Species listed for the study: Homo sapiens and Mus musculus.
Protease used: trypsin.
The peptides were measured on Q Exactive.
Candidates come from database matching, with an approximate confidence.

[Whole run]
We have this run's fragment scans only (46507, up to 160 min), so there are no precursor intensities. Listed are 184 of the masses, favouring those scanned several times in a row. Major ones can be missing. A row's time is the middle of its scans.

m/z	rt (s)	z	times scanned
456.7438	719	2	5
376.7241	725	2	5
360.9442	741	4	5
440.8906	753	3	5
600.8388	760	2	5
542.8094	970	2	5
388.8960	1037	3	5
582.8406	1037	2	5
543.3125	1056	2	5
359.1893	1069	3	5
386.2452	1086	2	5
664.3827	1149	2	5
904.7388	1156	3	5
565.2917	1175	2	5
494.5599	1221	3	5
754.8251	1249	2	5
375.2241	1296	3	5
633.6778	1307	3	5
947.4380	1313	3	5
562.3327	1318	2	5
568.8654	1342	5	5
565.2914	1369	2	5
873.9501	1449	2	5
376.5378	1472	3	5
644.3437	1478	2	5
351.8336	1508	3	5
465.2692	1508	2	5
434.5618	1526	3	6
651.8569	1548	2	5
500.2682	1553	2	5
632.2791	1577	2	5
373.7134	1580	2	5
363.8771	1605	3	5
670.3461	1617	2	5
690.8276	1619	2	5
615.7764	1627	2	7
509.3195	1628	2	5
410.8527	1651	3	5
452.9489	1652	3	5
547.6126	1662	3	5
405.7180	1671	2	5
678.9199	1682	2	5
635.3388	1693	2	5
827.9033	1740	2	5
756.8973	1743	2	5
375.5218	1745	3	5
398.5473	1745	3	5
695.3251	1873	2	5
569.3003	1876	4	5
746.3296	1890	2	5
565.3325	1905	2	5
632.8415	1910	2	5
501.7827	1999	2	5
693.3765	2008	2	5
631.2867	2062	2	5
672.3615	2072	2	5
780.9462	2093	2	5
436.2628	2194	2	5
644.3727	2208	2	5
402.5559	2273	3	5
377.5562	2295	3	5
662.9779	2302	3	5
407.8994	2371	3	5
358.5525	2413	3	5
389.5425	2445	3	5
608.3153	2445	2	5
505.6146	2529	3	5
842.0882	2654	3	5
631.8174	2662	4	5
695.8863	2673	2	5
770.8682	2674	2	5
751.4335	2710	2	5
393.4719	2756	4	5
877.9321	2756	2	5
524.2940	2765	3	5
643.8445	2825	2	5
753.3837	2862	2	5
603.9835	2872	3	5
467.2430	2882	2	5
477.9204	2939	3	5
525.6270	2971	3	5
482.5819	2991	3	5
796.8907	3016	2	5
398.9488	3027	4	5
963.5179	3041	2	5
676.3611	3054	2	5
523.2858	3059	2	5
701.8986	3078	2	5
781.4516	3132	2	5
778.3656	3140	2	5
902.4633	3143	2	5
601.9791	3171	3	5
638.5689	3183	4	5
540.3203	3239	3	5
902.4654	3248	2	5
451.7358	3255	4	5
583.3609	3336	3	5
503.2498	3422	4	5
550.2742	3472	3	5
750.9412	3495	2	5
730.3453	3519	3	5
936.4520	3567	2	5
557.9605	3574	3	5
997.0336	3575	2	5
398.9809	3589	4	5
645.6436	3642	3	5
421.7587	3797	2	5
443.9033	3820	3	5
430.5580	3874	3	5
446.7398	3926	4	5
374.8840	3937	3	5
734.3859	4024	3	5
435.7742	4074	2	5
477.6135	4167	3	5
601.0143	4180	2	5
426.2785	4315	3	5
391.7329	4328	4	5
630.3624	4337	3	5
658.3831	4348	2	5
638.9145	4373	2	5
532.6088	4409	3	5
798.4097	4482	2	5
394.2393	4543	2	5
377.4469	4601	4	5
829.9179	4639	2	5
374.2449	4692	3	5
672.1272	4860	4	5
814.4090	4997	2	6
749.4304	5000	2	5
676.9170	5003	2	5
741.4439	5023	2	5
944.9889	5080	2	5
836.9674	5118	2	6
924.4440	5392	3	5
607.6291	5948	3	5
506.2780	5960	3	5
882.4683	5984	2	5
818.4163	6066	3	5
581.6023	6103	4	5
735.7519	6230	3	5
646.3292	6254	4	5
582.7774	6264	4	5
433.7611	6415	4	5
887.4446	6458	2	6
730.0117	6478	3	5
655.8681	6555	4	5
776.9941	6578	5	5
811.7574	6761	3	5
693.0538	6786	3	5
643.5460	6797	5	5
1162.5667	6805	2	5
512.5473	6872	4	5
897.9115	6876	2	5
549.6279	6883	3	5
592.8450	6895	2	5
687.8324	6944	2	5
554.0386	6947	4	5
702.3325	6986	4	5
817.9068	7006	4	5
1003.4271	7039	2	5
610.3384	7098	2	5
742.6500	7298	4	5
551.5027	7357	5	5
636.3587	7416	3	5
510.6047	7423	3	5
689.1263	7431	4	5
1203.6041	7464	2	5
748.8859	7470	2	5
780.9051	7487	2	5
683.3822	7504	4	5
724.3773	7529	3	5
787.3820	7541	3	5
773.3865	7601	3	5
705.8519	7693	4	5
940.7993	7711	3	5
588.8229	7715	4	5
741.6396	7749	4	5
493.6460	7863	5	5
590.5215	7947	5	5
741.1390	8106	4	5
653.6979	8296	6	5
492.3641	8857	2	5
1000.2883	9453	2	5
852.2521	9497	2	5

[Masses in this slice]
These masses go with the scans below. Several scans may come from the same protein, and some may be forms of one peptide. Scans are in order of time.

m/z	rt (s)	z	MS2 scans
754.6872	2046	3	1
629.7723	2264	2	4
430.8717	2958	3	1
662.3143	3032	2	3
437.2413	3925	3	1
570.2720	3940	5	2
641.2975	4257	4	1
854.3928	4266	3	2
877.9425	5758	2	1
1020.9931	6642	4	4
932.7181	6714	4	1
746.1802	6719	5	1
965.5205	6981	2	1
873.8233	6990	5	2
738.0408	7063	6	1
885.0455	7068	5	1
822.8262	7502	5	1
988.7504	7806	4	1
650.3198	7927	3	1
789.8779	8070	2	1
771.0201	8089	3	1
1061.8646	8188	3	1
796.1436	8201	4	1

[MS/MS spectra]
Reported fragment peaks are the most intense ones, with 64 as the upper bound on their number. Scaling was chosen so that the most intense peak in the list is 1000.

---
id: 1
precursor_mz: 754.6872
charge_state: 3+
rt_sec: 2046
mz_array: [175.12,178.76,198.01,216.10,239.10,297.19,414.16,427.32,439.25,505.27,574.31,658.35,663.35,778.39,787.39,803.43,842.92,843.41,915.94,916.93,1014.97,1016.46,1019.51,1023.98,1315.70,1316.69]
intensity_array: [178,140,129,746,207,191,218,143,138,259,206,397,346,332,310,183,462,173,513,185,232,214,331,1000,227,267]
Shortlist:
#1 SQSEEQEEPAKTDQAVSKDR - fairly confident, 90%
Peak labels: y1 at 175.12, b2 at 216.10, int PAK at 297.19, b4-H2O at 414.16, y4 at 505.27, y10++ at 574.31, y12++ at 658.35, y14-H2O++ at 778.39, y14++ at 787.39, y7 at 803.43, y15-NH3++ at 842.92, y16++ at 915.94, y18-H2O++ at 1014.97, y9 at 1019.51, y18++ at 1023.98, y12 at 1315.70, y12 isotope at 1316.69

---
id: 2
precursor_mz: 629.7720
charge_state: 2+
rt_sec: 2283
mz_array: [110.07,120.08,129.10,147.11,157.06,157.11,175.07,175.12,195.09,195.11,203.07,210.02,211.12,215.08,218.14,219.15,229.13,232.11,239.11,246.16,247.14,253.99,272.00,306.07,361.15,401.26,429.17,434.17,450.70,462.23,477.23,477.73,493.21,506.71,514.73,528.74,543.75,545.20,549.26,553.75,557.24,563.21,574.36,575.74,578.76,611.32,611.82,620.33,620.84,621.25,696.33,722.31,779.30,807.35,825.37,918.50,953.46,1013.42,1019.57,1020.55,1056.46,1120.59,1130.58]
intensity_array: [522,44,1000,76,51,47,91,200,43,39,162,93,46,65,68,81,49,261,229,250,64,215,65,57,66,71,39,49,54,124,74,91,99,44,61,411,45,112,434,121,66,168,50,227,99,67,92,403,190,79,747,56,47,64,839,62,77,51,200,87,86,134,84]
Shortlist:
#1 SDCKEFSSEAR - confident, 99%
Peak labels: immonium F at 120.08, y1-H2O at 157.11, a2 at 175.07, y1 at 175.12, b2 at 203.07, y2-NH3 at 229.13, int CK at 232.11, y2 at 246.16, b3 at 306.07, b4 at 434.17, y4 at 462.23, y8++ at 477.23, y9++ at 528.74, b5-H2O at 545.20, y5 at 549.26, b5 at 563.21, y6 at 696.33, b7-H2O at 779.30, y7 at 825.37, y8 at 953.46

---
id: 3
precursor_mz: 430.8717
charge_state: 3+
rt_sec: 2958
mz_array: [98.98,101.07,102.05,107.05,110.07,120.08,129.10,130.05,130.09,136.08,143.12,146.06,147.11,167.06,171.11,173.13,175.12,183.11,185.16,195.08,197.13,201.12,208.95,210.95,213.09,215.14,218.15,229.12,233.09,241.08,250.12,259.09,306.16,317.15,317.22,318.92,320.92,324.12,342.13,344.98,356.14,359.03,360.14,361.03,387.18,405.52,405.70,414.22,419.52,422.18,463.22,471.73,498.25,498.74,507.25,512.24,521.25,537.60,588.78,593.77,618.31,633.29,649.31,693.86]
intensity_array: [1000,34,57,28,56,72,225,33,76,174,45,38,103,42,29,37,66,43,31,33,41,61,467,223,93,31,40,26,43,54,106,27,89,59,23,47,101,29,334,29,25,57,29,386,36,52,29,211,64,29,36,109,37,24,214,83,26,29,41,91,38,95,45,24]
Shortlist:
#1 NYADHVREMR - confident, 99%
Peak labels: immonium E at 102.05, immonium H at 110.07, immonium Y at 136.08, y1 at 175.12, a2 at 250.12, y2 at 306.16, y6-NH3++ at 405.70, y6++ at 414.22, y7-NH3++ at 463.22, y7++ at 471.73, y8-H2O++ at 498.25, y8-NH3++ at 498.74, y8++ at 507.25, y9++ at 588.78

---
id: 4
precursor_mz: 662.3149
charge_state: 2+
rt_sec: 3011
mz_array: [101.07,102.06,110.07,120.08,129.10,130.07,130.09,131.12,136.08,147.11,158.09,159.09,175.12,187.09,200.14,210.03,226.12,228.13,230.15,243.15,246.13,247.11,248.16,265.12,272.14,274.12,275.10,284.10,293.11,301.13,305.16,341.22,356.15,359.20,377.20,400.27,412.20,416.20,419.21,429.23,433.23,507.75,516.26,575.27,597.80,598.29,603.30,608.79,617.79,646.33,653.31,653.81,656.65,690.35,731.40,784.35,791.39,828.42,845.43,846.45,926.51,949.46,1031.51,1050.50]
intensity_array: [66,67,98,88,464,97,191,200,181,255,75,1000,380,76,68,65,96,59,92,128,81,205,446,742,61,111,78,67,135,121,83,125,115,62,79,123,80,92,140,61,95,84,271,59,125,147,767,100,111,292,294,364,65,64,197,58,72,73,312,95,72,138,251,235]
Shortlist:
#1 EYWNKPEETK - confident, 99%
Peak labels: a1 at 102.06, y1-H2O at 129.10, y1-NH3 at 130.09, immonium Y at 136.08, y1 at 147.11, immonium W at 159.09, y2-H2O at 230.15, int NK at 243.15, y2 at 248.16, a2 at 265.12, b2-H2O at 275.10, b2 at 293.11, int WN at 301.13, int PEE at 356.15, y3-H2O at 359.20, y3 at 377.20, y8-NH3++ at 507.75, y8++ at 516.26, y9++ at 597.80, y9++ isotope at 598.29, y5 at 603.30, parent-H2O++ at 653.31, parent-NH3++ at 653.81, y6 at 731.40, y7-NH3 at 828.42, y7 at 845.43, y8 at 1031.51

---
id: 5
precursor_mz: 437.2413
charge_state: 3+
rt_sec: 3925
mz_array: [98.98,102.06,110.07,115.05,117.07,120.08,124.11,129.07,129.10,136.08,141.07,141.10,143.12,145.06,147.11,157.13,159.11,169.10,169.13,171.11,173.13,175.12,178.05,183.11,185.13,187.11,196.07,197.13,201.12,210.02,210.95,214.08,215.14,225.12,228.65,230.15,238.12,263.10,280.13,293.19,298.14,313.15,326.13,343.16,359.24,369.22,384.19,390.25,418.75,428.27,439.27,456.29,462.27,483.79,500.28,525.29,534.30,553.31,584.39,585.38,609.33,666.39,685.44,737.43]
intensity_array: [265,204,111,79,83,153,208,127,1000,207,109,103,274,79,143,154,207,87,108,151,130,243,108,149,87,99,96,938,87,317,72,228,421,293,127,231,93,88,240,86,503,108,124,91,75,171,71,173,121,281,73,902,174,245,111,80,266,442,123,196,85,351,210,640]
Shortlist:
#1 ELGSSVALYSRK - confident, 99%
Peak labels: a1 at 102.06, y1-H2O at 129.10, immonium Y at 136.08, y1 at 147.11, a2 at 215.14, b2-H2O at 225.12, y6++ at 369.22, y3 at 390.25, y7++ at 418.75, y8++ at 462.27, y10-H2O++ at 525.29, y10++ at 534.30, y4 at 553.31, y5 at 666.39, y6 at 737.43

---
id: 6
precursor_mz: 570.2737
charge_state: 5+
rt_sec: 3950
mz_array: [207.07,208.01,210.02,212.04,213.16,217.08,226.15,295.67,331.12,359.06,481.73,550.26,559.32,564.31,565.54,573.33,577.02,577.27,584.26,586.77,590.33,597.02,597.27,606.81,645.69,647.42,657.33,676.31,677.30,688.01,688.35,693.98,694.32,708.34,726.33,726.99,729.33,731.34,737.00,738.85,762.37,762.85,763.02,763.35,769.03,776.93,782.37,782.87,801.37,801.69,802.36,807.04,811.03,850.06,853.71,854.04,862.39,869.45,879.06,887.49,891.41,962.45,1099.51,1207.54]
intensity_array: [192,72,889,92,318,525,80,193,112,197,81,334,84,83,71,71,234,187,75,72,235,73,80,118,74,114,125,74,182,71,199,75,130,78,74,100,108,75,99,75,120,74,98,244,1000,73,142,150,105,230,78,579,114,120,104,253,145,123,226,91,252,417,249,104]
Shortlist:
#1 IVSENPQREAC(+57.02)SYTIHAEGDERGTK - confident, 99%
Peak labels: b2 at 213.16, int SE at 217.08, y5++ at 295.67, int SEN at 331.12, y9++ at 481.73, y10++ at 550.26, y5 at 590.33, y11++ at 606.81, y12++ at 657.33, y18+++ at 693.98, y18+++ isotope at 694.32, y13++ at 738.85, y7 at 762.37, y20+++ at 769.03, y14++ at 782.37, y14++ isotope at 782.87, y21+++ at 807.04, y22+++ at 850.06, y15++ at 862.39, y23+++ at 879.06, y8 at 891.41, y9 at 962.45, y10 at 1099.51

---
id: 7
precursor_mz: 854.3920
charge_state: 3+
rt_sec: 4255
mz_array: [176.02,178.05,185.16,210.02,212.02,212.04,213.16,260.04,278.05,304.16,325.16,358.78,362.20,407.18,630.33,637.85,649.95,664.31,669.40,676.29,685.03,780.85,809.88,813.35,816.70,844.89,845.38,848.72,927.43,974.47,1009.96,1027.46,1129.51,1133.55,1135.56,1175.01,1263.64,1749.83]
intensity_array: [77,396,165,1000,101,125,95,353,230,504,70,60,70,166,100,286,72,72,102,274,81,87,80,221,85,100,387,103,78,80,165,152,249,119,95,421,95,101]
Compared with scan 6, this peptide measures about 286.18 Da lighter. Shared peaks include that scan's b2. Moved by the same mass, divided by the ion's charge: scan 6's y10 to 813.35 (y7 here), y10++ to 407.18 (y7++ here).
Shortlist:
#1 IVSENPQREAC(+57.02)SYTIHAEGDER - fairly confident, 90%
Peak labels: a2 at 185.16, b2 at 213.16, y2 at 304.16, y7++ at 407.18, y6 at 676.29, y7 at 813.35, y21+++ at 816.70, parent-NH3+++ at 848.72, y17++ at 1009.96, y9 at 1027.46, b20++ at 1129.51, y20++ at 1175.01

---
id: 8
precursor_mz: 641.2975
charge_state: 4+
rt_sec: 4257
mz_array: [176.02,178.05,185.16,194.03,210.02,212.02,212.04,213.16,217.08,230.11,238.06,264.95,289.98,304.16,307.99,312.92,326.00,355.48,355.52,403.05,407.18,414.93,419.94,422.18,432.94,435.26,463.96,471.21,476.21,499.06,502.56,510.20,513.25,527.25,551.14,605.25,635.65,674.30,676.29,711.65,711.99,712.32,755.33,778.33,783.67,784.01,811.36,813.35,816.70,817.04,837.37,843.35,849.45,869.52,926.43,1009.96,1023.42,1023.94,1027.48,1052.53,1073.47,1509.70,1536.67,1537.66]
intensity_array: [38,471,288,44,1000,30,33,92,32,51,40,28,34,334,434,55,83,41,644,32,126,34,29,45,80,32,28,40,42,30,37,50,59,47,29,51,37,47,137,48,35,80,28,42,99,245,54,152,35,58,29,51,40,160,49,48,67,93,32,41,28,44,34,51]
Shortlist:
#1 IVSENPQREAC(+57.02)SYTIHAEGDER via the M+1 peak - fairly confident, 95%
Peak labels: a2 at 185.16, b2 at 213.16, y2 at 304.16, y7++ at 407.18, y4 at 476.21, y5 at 605.25, y6 at 676.29, y18+++ at 711.65, y20+++ at 783.67, y20+++ isotope at 784.01, y7 at 813.35, y21+++ at 816.70, y21+++ isotope at 817.04, y8 at 926.43, y17++ at 1009.96, y9 at 1027.48

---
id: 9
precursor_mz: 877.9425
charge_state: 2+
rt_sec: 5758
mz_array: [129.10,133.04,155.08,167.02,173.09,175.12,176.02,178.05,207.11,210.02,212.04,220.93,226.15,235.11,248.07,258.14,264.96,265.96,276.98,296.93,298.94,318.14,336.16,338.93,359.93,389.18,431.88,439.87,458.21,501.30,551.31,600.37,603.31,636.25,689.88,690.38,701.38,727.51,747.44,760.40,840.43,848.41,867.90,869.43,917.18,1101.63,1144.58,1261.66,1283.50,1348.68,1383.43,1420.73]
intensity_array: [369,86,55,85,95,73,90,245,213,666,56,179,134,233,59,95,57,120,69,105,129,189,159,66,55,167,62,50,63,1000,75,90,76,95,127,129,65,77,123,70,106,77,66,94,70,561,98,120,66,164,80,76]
Shortlist:
#1 SFTASC(+57.02)PVSAFVPKEK - confident, 99%
Peak labels: y1-H2O at 129.10, immonium C(cam) at 133.04, int TA-H2O at 155.08, int TA at 173.09, a2 at 207.11, int PK at 226.15, b2 at 235.11, int SC(+57.02) at 248.07, y2-H2O at 258.14, b3-H2O at 318.14, b3 at 336.16, b4-H2O at 389.18, y4 at 501.30, y10++ at 551.31, y5 at 600.37, b6-H2O at 636.25, y6 at 747.44, parent-NH3++ at 869.43, y10 at 1101.63, y11 at 1261.66, y12 at 1348.68

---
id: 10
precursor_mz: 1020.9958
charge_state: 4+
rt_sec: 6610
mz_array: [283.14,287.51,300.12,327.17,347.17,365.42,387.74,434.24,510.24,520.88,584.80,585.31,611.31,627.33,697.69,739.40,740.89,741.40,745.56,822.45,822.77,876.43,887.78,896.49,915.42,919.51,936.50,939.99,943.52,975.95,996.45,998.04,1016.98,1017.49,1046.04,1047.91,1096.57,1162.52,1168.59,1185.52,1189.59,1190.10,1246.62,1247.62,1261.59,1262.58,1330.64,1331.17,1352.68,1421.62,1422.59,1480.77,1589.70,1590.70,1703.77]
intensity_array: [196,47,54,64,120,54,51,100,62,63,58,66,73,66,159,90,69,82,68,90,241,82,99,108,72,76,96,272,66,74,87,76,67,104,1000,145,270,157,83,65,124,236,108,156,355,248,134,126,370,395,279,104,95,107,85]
Shortlist:
#1 AFQYVETHGEVC(+57.02)PANWTPDSPTIKPSPAASKEYFQK - fairly confident, 90%
Peak labels: int PAN at 283.14, int PDS at 300.12, int SPAA at 327.17, b3 at 347.17, b4 at 510.24, y10++ at 584.80, y4 at 585.31, y19+++ at 697.69, y13++ at 740.89, y16++ at 896.49, y17++ at 939.99, y19++ at 1046.04, y20++ at 1096.57, b10 at 1162.52, y10 at 1168.59, b21-NH3++ at 1185.52, y21++ at 1189.59, y21++ isotope at 1190.10, y22++ at 1246.62, b11 at 1261.59, y12 at 1352.68, b12 at 1421.62, y13 at 1480.77, b14 at 1589.70, b14 isotope at 1590.70, b15 at 1703.77

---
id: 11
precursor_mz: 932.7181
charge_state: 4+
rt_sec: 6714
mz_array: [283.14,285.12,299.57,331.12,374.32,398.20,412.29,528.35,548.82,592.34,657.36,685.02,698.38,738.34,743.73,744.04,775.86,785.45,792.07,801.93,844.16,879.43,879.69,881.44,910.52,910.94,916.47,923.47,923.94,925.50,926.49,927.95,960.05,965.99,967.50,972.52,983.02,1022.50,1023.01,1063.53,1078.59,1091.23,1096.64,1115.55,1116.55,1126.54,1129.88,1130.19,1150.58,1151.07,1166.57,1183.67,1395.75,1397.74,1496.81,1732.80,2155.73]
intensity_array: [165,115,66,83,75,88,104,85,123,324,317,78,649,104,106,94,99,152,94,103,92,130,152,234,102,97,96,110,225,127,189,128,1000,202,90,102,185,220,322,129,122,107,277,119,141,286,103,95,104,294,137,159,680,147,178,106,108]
Shortlist:
#1 LVKAFQYVETHGEVC(+57.02)PANWTPDSPTIKPSPAASK via the M+2 peak - tentative, 50%
#2 LVKAFQYVETHGEVC(+57.02)PAN(+0.98)WTPDSPTIKPSPAASK via the M+1 peak - doubtful, 30%
#3 LVKAFQ(+0.98)YVETHGEVC(+57.02)PANWTPDSPTIKPSPAASK via the M+1 peak - doubtful, 5%
Peak labels for the first candidate: b4 at 412.29, y11++ at 548.82, y12++ at 592.34, y7 at 657.36, y14++ at 698.38, b19+++ at 744.04, y8 at 785.45, b15++ at 881.44, parent-NH3++++ at 927.95, y19++ at 983.02, b18++ at 1022.50, b18++ isotope at 1023.01, b9 at 1078.59, y11 at 1096.64, b19++ at 1115.55, y12 at 1183.67, y14 at 1395.75, y15 at 1496.81

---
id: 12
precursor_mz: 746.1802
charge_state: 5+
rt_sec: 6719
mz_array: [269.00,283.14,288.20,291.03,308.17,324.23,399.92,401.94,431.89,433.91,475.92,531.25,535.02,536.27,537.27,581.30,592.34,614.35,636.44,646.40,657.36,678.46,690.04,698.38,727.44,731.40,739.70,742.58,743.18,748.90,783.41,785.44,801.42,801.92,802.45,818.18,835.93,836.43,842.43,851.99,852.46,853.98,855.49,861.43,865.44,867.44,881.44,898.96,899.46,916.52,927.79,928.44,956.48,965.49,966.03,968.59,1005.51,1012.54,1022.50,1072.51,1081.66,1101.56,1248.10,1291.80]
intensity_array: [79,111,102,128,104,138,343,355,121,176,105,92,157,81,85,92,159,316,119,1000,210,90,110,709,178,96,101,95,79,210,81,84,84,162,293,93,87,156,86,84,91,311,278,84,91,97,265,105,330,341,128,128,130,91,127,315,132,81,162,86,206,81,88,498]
Shortlist:
#1 LVKAFQYVETHGEVC(+57.02)PANWTPDSPTIKPSPAASK via the M+1 peak - fairly confident, 90%
Peak labels: int PAN at 283.14, b3-NH3 at 324.23, y12++ at 592.34, y7 at 657.36, y14++ at 698.38, parent-NH3^5 at 742.58, y15++ at 748.90, y8 at 785.44, b14++ at 801.42, b14++ isotope at 801.92, b15++ at 881.44, y17++ at 898.96, y17++ isotope at 899.46, b17-H2O++ at 956.48, b17++ at 965.49, b18++ at 1022.50

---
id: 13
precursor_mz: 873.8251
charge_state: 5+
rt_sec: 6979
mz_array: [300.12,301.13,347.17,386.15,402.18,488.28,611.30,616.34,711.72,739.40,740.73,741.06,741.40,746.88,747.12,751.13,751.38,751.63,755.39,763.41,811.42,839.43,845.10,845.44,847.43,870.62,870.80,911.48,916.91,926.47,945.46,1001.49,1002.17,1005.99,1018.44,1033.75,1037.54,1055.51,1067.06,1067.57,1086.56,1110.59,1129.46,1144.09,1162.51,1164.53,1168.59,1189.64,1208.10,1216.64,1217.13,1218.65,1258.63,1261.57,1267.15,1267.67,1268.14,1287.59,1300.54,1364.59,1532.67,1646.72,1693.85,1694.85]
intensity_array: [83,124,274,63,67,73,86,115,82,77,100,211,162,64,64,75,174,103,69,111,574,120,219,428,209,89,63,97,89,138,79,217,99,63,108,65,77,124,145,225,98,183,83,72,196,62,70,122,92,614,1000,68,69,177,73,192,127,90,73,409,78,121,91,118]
Against scan 10, the neutral mass is about 284.14 Da heavier. Shared peaks include that scan's b3, b10 and b11.
Shortlist:
#1 AFQYVETHGEVCPANWTPDSPTIKPSPAASKEYFQKVNQ - fairly confident, 90%
Peak labels: int PDS at 300.12, int NW at 301.13, b3 at 347.17, int CPAN at 386.15, int NWT at 402.18, y4 at 488.28, int PDSPTI at 611.30, y5 at 616.34, y19+++ at 711.72, y20+++ at 740.73, y20+++ isotope at 741.06, y13-NH3++ at 746.88, y13++ at 755.39, y6 at 763.41, y22+++ at 811.42, y23+++ at 845.10, y23+++ isotope at 845.44, y15++ at 847.43, y16++ at 911.48, b16++ at 916.91, y7 at 926.47, y8 at 1055.51, y19++ at 1067.06, y19++ isotope at 1067.57, y20++ at 1110.59, b10 at 1162.51, y22-NH3++ at 1208.10, y22++ at 1216.64, y22++ isotope at 1217.13, y23-NH3++ at 1258.63, b11 at 1261.57, y23++ at 1267.15, y23++ isotope at 1267.67, b12 at 1364.59, b14 at 1532.67, b15 at 1646.72, y15 at 1693.85, y15 isotope at 1694.85

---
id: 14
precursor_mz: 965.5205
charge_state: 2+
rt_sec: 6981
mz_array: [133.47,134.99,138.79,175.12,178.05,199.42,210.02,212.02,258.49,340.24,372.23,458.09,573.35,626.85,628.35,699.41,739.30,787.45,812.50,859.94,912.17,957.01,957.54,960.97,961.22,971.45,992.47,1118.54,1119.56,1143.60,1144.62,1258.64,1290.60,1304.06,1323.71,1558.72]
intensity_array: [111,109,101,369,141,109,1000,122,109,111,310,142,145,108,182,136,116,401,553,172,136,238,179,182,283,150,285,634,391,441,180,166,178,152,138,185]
Shortlist:
#1 FIRGVVDSEDIPLNLSR - tentative, 45%
#2 FIRGVVDSEDLPLNISR - tentative, 45%
Peak labels for the first candidate: y1 at 175.12, b5 at 573.35, y6 at 699.41, b7 at 787.45, y7 at 812.50, parent-NH3++ at 957.01, b10 at 1118.54, y10 at 1143.60, y11 at 1258.64

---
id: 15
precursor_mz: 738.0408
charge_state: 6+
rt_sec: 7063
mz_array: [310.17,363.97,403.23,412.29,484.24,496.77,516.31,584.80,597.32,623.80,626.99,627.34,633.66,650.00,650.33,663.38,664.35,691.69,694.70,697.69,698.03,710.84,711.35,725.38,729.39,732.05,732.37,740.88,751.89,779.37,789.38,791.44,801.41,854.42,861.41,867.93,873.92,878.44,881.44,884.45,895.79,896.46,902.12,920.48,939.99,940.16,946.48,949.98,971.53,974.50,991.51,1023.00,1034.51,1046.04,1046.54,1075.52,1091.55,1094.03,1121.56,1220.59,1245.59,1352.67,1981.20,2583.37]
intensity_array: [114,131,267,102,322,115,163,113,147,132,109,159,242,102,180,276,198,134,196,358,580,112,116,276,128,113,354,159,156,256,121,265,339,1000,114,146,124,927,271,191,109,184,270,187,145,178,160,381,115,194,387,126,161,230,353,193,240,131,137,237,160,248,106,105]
Shortlist:
#1 LVKAFQYVETHGEVC(+57.02)PANWTPDSPTIKPSPAASKEYFQK via the M+2 peak - tentative, 55%
#2 LVKAFQYVETHGEVC(+57.02)PAN(+0.98)WTPDSPTIKPSPAASKEYFQK via the M+1 peak - doubtful, 5%
#3 other - tentative, 40%
Peak labels for the first candidate: b4 at 412.29, y10++ at 584.80, y17+++ at 626.99, b11-NH3++ at 650.33, y19+++ at 697.69, y19+++ isotope at 698.03, y13-NH3++ at 732.37, y13++ at 740.88, b13++ at 751.89, b14++ at 801.41, b15++ at 881.44, y16++ at 896.46, y17++ at 939.99, y19++ at 1046.04, y19++ isotope at 1046.54, y33+++ at 1245.59, y12 at 1352.67

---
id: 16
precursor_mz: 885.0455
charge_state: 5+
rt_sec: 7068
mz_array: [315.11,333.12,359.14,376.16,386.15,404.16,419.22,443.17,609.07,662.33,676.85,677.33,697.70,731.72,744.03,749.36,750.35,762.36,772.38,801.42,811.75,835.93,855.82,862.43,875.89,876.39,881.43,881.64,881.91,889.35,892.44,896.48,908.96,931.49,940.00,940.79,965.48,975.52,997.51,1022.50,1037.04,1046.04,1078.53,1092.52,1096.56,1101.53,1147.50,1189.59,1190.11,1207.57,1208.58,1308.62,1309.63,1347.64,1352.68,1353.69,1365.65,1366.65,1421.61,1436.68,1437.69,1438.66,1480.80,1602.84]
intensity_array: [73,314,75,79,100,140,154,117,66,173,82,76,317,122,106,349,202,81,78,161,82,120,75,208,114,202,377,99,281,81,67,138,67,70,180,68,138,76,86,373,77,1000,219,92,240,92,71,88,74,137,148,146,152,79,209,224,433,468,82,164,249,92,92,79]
Against scan 10, the neutral mass is about 340.24 Da heavier. Shared peaks include scan 10's y12, y16++, y17++, y19++, y19+++, y20++ and y21++.
Shortlist:
#1 LVKAFQYVETHGEVC(+57.02)PANWTPDSPTIKPSPAASKEYFQK - fairly confident, 90%
Peak labels: int C(+57.02)PAN at 443.17, y12++ at 676.85, y19+++ at 697.70, b19+++ at 744.03, b14++ at 801.42, b15++ at 881.43, parent-NH3^5 at 881.64, y16++ at 896.48, y17-NH3++ at 931.49, y17++ at 940.00, y25+++ at 940.79, b17++ at 965.48, y18++ at 997.51, b18++ at 1022.50, y19-H2O++ at 1037.04, y19++ at 1046.04, y20++ at 1096.56, y21++ at 1189.59, y12 at 1352.68, y12 isotope at 1353.69, y13 at 1480.80

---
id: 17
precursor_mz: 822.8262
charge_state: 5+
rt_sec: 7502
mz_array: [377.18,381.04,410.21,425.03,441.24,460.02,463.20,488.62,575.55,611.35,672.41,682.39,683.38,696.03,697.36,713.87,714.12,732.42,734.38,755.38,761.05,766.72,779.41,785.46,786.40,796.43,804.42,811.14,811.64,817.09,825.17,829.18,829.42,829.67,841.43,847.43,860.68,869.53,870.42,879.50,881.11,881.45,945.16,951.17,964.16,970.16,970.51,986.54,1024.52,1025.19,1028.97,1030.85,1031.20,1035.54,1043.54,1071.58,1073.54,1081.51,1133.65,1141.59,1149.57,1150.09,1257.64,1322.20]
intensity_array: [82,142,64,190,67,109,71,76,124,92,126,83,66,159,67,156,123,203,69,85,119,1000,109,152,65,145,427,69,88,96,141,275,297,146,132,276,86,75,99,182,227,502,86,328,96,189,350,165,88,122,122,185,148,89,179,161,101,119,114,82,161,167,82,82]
Shortlist:
#1 LQQGLAANPSGYGPLTELPDWSYADGRPAPPMKGQLRR via the M+2 peak - fairly confident, 85%
#2 other - doubtful, 15%
Peak labels: b4-NH3 at 410.21, y13+++ at 488.62, b6 at 611.35, b7 at 682.39, y18+++ at 696.03, y13++ at 732.42, y19+++ at 734.38, y20+++ at 766.72, b8-NH3 at 779.41, b8 at 796.43, y21+++ at 804.42, y22+++ at 847.43, y23+++ at 881.11, y23+++ isotope at 881.45, y25+++ at 951.17, y26+++ at 970.16, y27+++ at 1024.52, y18++ at 1043.54, y20++ at 1149.57, b13 at 1257.64

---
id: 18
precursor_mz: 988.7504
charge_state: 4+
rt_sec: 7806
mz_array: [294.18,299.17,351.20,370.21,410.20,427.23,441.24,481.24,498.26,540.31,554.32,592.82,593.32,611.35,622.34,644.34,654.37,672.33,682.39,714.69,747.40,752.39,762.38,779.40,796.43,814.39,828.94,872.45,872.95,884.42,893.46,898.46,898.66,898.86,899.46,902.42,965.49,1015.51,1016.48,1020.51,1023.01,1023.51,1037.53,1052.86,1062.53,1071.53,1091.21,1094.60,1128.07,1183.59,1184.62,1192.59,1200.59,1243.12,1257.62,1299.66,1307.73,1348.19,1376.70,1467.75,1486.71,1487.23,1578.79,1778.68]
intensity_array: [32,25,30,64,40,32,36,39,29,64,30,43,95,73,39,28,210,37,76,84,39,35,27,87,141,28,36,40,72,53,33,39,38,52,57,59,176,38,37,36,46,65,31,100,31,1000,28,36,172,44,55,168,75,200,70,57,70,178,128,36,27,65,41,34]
Shortlist:
#1 LQQGLAANPSGYGPLTELPDWSYADGRPAPPMKGQLR - confident, 99%
Peak labels: int QGL at 299.17, b3 at 370.21, b4-NH3 at 410.20, b4 at 427.23, int PLTE at 441.24, b5 at 540.31, int PLTEL at 554.32, b6 at 611.35, int PAPPMK at 622.34, y12++ at 654.37, b7 at 682.39, y19+++ at 714.69, y14++ at 747.40, y20+++ at 752.39, b8-NH3 at 779.40, b8 at 796.43, y15++ at 828.94, y16++ at 872.45, y16++ isotope at 872.95, y17++ at 965.49, y28+++ at 1020.51, y18++ at 1023.01, y18++ isotope at 1023.51, b11 at 1037.53, y29+++ at 1052.86, y19-H2O++ at 1062.53, y19++ at 1071.53, y10 at 1094.60, y20++ at 1128.07, b12-NH3 at 1183.59, y21++ at 1192.59, b12 at 1200.59, y22++ at 1243.12, b13 at 1257.62, y23++ at 1299.66, y12 at 1307.73, y24++ at 1348.19, y25++ at 1376.70, b15 at 1467.75, y27++ at 1486.71, y29++ at 1578.79

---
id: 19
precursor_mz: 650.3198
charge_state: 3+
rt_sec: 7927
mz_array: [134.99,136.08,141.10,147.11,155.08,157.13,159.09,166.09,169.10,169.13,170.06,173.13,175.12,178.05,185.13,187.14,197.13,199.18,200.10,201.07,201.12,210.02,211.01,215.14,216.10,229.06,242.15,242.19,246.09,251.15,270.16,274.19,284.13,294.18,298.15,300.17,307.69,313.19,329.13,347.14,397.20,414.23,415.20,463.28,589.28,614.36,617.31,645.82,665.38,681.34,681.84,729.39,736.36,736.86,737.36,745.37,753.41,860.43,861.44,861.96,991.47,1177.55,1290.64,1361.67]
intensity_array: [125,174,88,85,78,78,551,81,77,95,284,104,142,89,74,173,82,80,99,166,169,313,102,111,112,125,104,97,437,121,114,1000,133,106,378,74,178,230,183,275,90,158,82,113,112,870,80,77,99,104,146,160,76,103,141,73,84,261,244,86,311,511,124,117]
Shortlist:
#1 MNTLQAIWMMDPKDVR - confident, 99%
Peak labels: int AI-CO at 157.13, immonium W at 159.09, y1 at 175.12, int AI at 185.13, int TL-CO at 187.14, int TL-H2O at 197.13, int QA at 200.10, int TL at 215.14, int NT at 216.10, b2-NH3 at 229.06, int LQ at 242.15, b2 at 246.09, y2 at 274.19, int IW at 300.17, y5++ at 307.69, int LQA at 313.19, b3-H2O at 329.13, b3 at 347.14, int TLQA at 414.23, y9++ at 589.28, y5 at 614.36, y10++ at 645.82, y11++ at 681.34, y11++ isotope at 681.84, y6 at 729.39, y12-H2O++ at 736.36, y12-NH3++ at 736.86, y12-NH3++ isotope at 737.36, y12++ at 745.37, y7 at 860.43, y8 at 991.47, y9 at 1177.55, y10 at 1290.64, y11 at 1361.67

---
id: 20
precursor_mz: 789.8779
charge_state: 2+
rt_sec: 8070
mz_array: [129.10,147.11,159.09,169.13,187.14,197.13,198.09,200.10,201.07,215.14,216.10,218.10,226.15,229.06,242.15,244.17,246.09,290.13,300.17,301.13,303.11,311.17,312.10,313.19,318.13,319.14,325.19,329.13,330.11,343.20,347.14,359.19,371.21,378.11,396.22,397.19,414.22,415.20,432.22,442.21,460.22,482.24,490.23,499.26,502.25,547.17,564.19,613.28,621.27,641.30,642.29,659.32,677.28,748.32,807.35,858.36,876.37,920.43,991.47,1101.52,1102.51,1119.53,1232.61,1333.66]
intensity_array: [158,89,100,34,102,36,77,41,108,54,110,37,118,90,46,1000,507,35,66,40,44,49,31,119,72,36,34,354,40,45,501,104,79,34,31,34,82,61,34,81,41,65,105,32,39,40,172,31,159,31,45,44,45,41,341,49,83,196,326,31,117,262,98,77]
Compared with scan 19, this peptide measures about 370.20 Da lighter. The peaks in common include that scan's b2 and b3. Moved by the same mass: that scan's y5 to 244.17 (y2 here), y6 to 359.19 (y3 here), y7 to 490.23 (y4 here), y8 to 621.27 (y5 here), y9 to 807.35 (y6 here).
Shortlist:
#1 MNTLQAIWMMDPK - confident, 99%
Peak labels: y1-H2O at 129.10, y1 at 147.11, immonium W at 159.09, int TL-CO at 187.14, int TL-H2O at 197.13, int NT-H2O at 198.09, int QA at 200.10, int TL at 215.14, int NT at 216.10, a2 at 218.10, y2-H2O at 226.15, b2-NH3 at 229.06, int LQ at 242.15, y2 at 244.17, b2 at 246.09, int WM-CO at 290.13, int IW at 300.17, int LQA at 313.19, int WM at 318.13, a3 at 319.14, int TLQ-H2O at 325.19, b3-H2O at 329.13, b3-NH3 at 330.11, int TLQ at 343.20, b3 at 347.14, y3 at 359.19, int AIW at 371.21, int MMD at 378.11, a4 at 432.22, b4-H2O at 442.21, b4 at 460.22, y4 at 490.23, int QAIW at 499.26, int AIWM at 502.25, int WMMD at 564.19, y5 at 621.27, b6-NH3 at 642.29, b6 at 659.32, y6 at 807.35, y7 at 920.43, y8 at 991.47, y9-H2O at 1101.52, y9-NH3 at 1102.51, y9 at 1119.53, y10 at 1232.61, y11 at 1333.66

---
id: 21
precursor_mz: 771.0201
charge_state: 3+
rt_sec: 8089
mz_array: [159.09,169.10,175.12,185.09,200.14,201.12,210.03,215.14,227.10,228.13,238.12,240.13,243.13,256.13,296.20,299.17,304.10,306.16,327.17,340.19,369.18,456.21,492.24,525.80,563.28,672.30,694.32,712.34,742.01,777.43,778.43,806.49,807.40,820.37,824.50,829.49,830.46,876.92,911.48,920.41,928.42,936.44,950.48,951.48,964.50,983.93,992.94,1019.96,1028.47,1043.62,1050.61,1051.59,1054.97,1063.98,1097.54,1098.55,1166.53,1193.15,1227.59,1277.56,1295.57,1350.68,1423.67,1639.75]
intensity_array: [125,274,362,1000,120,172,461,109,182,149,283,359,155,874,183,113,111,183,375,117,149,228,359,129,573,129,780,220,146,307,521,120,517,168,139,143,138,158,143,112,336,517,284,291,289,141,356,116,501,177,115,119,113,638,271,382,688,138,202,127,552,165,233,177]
Shortlist:
#1 SPAAECLSEKETEELMAWMR - confident, 99%
Peak labels: immonium W at 159.09, int PA at 169.10, y1 at 175.12, b2 at 185.09, int LS at 201.12, int EL-CO at 215.14, a3 at 228.13, b3-H2O at 238.12, int PAA at 240.13, int EL at 243.13, b3 at 256.13, a4 at 299.17, int AEC at 304.10, y2 at 306.16, b4 at 327.17, int PAAE at 369.18, b5 at 456.21, y3 at 492.24, y4 at 563.28, b7 at 672.30, y5 at 694.32, y11++ at 712.34, y19+++ at 742.01, y6 at 807.40, y13++ at 820.37, y14++ at 876.92, y15++ at 928.42, y7 at 936.44, y16-H2O++ at 983.93, y16++ at 992.94, y17++ at 1028.47, y18-H2O++ at 1054.97, y18++ at 1063.98, y9 at 1166.53, y10-H2O at 1277.56, y10 at 1295.57, y11 at 1423.67, y13 at 1639.75

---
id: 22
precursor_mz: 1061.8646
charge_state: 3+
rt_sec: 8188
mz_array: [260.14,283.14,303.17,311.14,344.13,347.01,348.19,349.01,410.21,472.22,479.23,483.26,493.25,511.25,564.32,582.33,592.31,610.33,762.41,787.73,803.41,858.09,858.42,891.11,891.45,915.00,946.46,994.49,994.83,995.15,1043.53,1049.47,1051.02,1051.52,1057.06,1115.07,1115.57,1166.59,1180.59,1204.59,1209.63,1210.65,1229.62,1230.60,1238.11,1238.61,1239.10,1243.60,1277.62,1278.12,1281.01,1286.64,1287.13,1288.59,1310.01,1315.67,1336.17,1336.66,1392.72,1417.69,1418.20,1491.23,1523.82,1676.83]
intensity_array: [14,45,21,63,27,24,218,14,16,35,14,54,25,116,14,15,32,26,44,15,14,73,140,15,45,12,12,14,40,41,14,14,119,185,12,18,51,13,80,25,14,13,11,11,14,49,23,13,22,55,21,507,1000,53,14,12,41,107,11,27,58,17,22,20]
Shortlist:
#1 SIFYVPDMKPSMFDVSRELGSSVALYSR via the M+2 peak - fairly confident, 90%
Peak labels: int MK at 260.14, int FY-CO at 283.14, int FY at 311.14, int PDM at 344.13, b3 at 348.19, int FYV at 410.21, a4 at 483.26, b4-H2O at 493.25, b4 at 511.25, a5 at 582.33, b5-H2O at 592.31, b5 at 610.33, y14++ at 762.41, y26+++ at 994.49, y26+++ isotope at 994.83, y19++ at 1051.02, y19++ isotope at 1051.52, y20++ at 1115.07, y20++ isotope at 1115.57, y21++ at 1180.59, y22++ at 1238.11, y22++ isotope at 1238.61, y23-H2O++ at 1277.62, b23-H2O++ at 1278.12, y23++ at 1286.64, b23++ at 1287.13, y24++ at 1336.17, y24++ isotope at 1336.66, y25++ at 1417.69, y25++ isotope at 1418.20, y26++ at 1491.23, y14 at 1523.82

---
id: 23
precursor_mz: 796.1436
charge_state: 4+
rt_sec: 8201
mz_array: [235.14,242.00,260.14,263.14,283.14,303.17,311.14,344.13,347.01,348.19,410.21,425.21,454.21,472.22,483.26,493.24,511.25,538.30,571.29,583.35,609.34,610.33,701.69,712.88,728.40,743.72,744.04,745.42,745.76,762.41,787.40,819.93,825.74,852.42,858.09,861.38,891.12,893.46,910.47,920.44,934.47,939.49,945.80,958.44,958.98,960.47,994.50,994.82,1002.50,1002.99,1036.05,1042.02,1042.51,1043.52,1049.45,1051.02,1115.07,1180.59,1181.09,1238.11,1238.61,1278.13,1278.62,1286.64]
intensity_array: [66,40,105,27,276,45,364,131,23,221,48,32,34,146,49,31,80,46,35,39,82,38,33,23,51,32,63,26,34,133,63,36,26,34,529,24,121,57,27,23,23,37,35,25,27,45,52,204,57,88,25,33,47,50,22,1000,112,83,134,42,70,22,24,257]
Shortlist:
#1 SIFYVPDMKPSMFDVSRELGSSVALYSR - fairly confident, 90%
Peak labels: int YV-CO at 235.14, int MK at 260.14, int YV at 263.14, int FY-CO at 283.14, int FY at 311.14, int PDM at 344.13, b3 at 348.19, int FYV at 410.21, y3 at 425.21, int PDMK at 472.22, a4 at 483.26, b4-H2O at 493.24, b4 at 511.25, y4 at 538.30, y5 at 609.34, b5 at 610.33, y13++ at 712.88, y20+++ at 743.72, y20+++ isotope at 744.04, y14++ at 762.41, y21+++ at 787.40, y15++ at 819.93, y22+++ at 825.74, y23+++ at 858.09, y24+++ at 891.12, y16++ at 893.46, y9 at 939.49, y17++ at 958.98, y26+++ at 994.50, y18++ at 1002.50, y19-H2O++ at 1042.02, y19-NH3++ at 1042.51, y19++ at 1051.02, y20++ at 1115.07, y21++ at 1180.59, y21++ isotope at 1181.09, y22++ at 1238.11, y22++ isotope at 1238.61, b23-H2O++ at 1278.13, b23-NH3++ at 1278.62, y23++ at 1286.64

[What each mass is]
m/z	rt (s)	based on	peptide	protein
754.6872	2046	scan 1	SQSEEQEEPAKTDQAVSKDR	PNPLA8
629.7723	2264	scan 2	SDCKEFSSEAR	TRAP1
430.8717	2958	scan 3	NYADHVREMR	FAHD1
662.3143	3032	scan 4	EYWNKPEETK	ACSF3
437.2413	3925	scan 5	ELGSSVALYSRK	TRAP1
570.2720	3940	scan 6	IVSENPQREAC(+57.02)SYTIHAEGDERGTK	ACSF3
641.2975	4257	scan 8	IVSENPQREAC(+57.02)SYTIHAEGDER via the M+1 peak	ACSF3
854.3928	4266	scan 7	IVSENPQREAC(+57.02)SYTIHAEGDER	ACSF3
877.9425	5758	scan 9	SFTASC(+57.02)PVSAFVPKEK	FAHD1
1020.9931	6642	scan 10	AFQYVETHGEVC(+57.02)PANWTPDSPTIKPSPAASKEYFQK	PRDX3
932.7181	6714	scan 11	LVKAFQYVETHGEVC(+57.02)PANWTPDSPTIKPSPAASK via the M+2 peak (uncertain)	PRDX3
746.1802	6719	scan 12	LVKAFQYVETHGEVC(+57.02)PANWTPDSPTIKPSPAASK via the M+1 peak	PRDX3
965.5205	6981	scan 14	FIRGVVDSEDIPLNLSR (I or L uncertain)	TRAP1 (or a close relative)
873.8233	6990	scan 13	AFQYVETHGEVCPANWTPDSPTIKPSPAASKEYFQKVNQ	PRDX3
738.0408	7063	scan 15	LVKAFQYVETHGEVC(+57.02)PANWTPDSPTIKPSPAASKEYFQK via the M+2 peak (uncertain)	PRDX3, if the peptide is right
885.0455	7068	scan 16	LVKAFQYVETHGEVC(+57.02)PANWTPDSPTIKPSPAASKEYFQK	PRDX3
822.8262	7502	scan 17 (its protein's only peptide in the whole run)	LQQGLAANPSGYGPLTELPDWSYADGRPAPPMKGQLRR via the M+2 peak	MRPL52 (rests on one peptide)
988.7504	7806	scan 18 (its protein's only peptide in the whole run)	LQQGLAANPSGYGPLTELPDWSYADGRPAPPMKGQLR	MRPL52 (rests on one peptide)
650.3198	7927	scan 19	MNTLQAIWMMDPKDVR	TRAP1
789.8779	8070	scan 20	MNTLQAIWMMDPK	TRAP1
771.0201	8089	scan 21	SPAAECLSEKETEELMAWMR	TRAP1
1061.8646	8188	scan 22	SIFYVPDMKPSMFDVSRELGSSVALYSR via the M+2 peak	TRAP1
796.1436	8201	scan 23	SIFYVPDMKPSMFDVSRELGSSVALYSR	TRAP1

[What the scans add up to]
- Scans 2, 5, 14, 19, 20, 21, 22 and 23: 7 peptides of Heat shock protein 75 kDa, mitochondrial (TRAP1, Q12931). These scans cover residues 259-269, 292-307, 341-369, 386-402 and 568-587 of its 704 residues. 1 of the peptides could also come from a close relative.
- Scans 3 and 9: 2 peptides of Oxaloacetate tautomerase FAHD1, mitochondrial (FAHD1, Q6P587). These scans cover residues 23-32 and 121-136 of its 221 residues.
- Scans 4, 6, 7 and 8: 3 peptides of Malonate--CoA ligase ACSF3, mitochondrial (ACSF3, Q4G176). These scans cover residues 389-413 and 435-444 of its 576 residues.
- Scans 10, 11, 12, 13 and 16: 4 peptides of Thioredoxin-dependent peroxide reductase, mitochondrial (PRDX3, P30048). These scans cover residues 215-256 of its 256 residues. Scan 15 may belong here too.
- Scans 17 and 18: 2 peptides of Large ribosomal subunit protein mL52 (MRPL52, Q86TS9). These scans cover residues 29-66 of its 123 residues.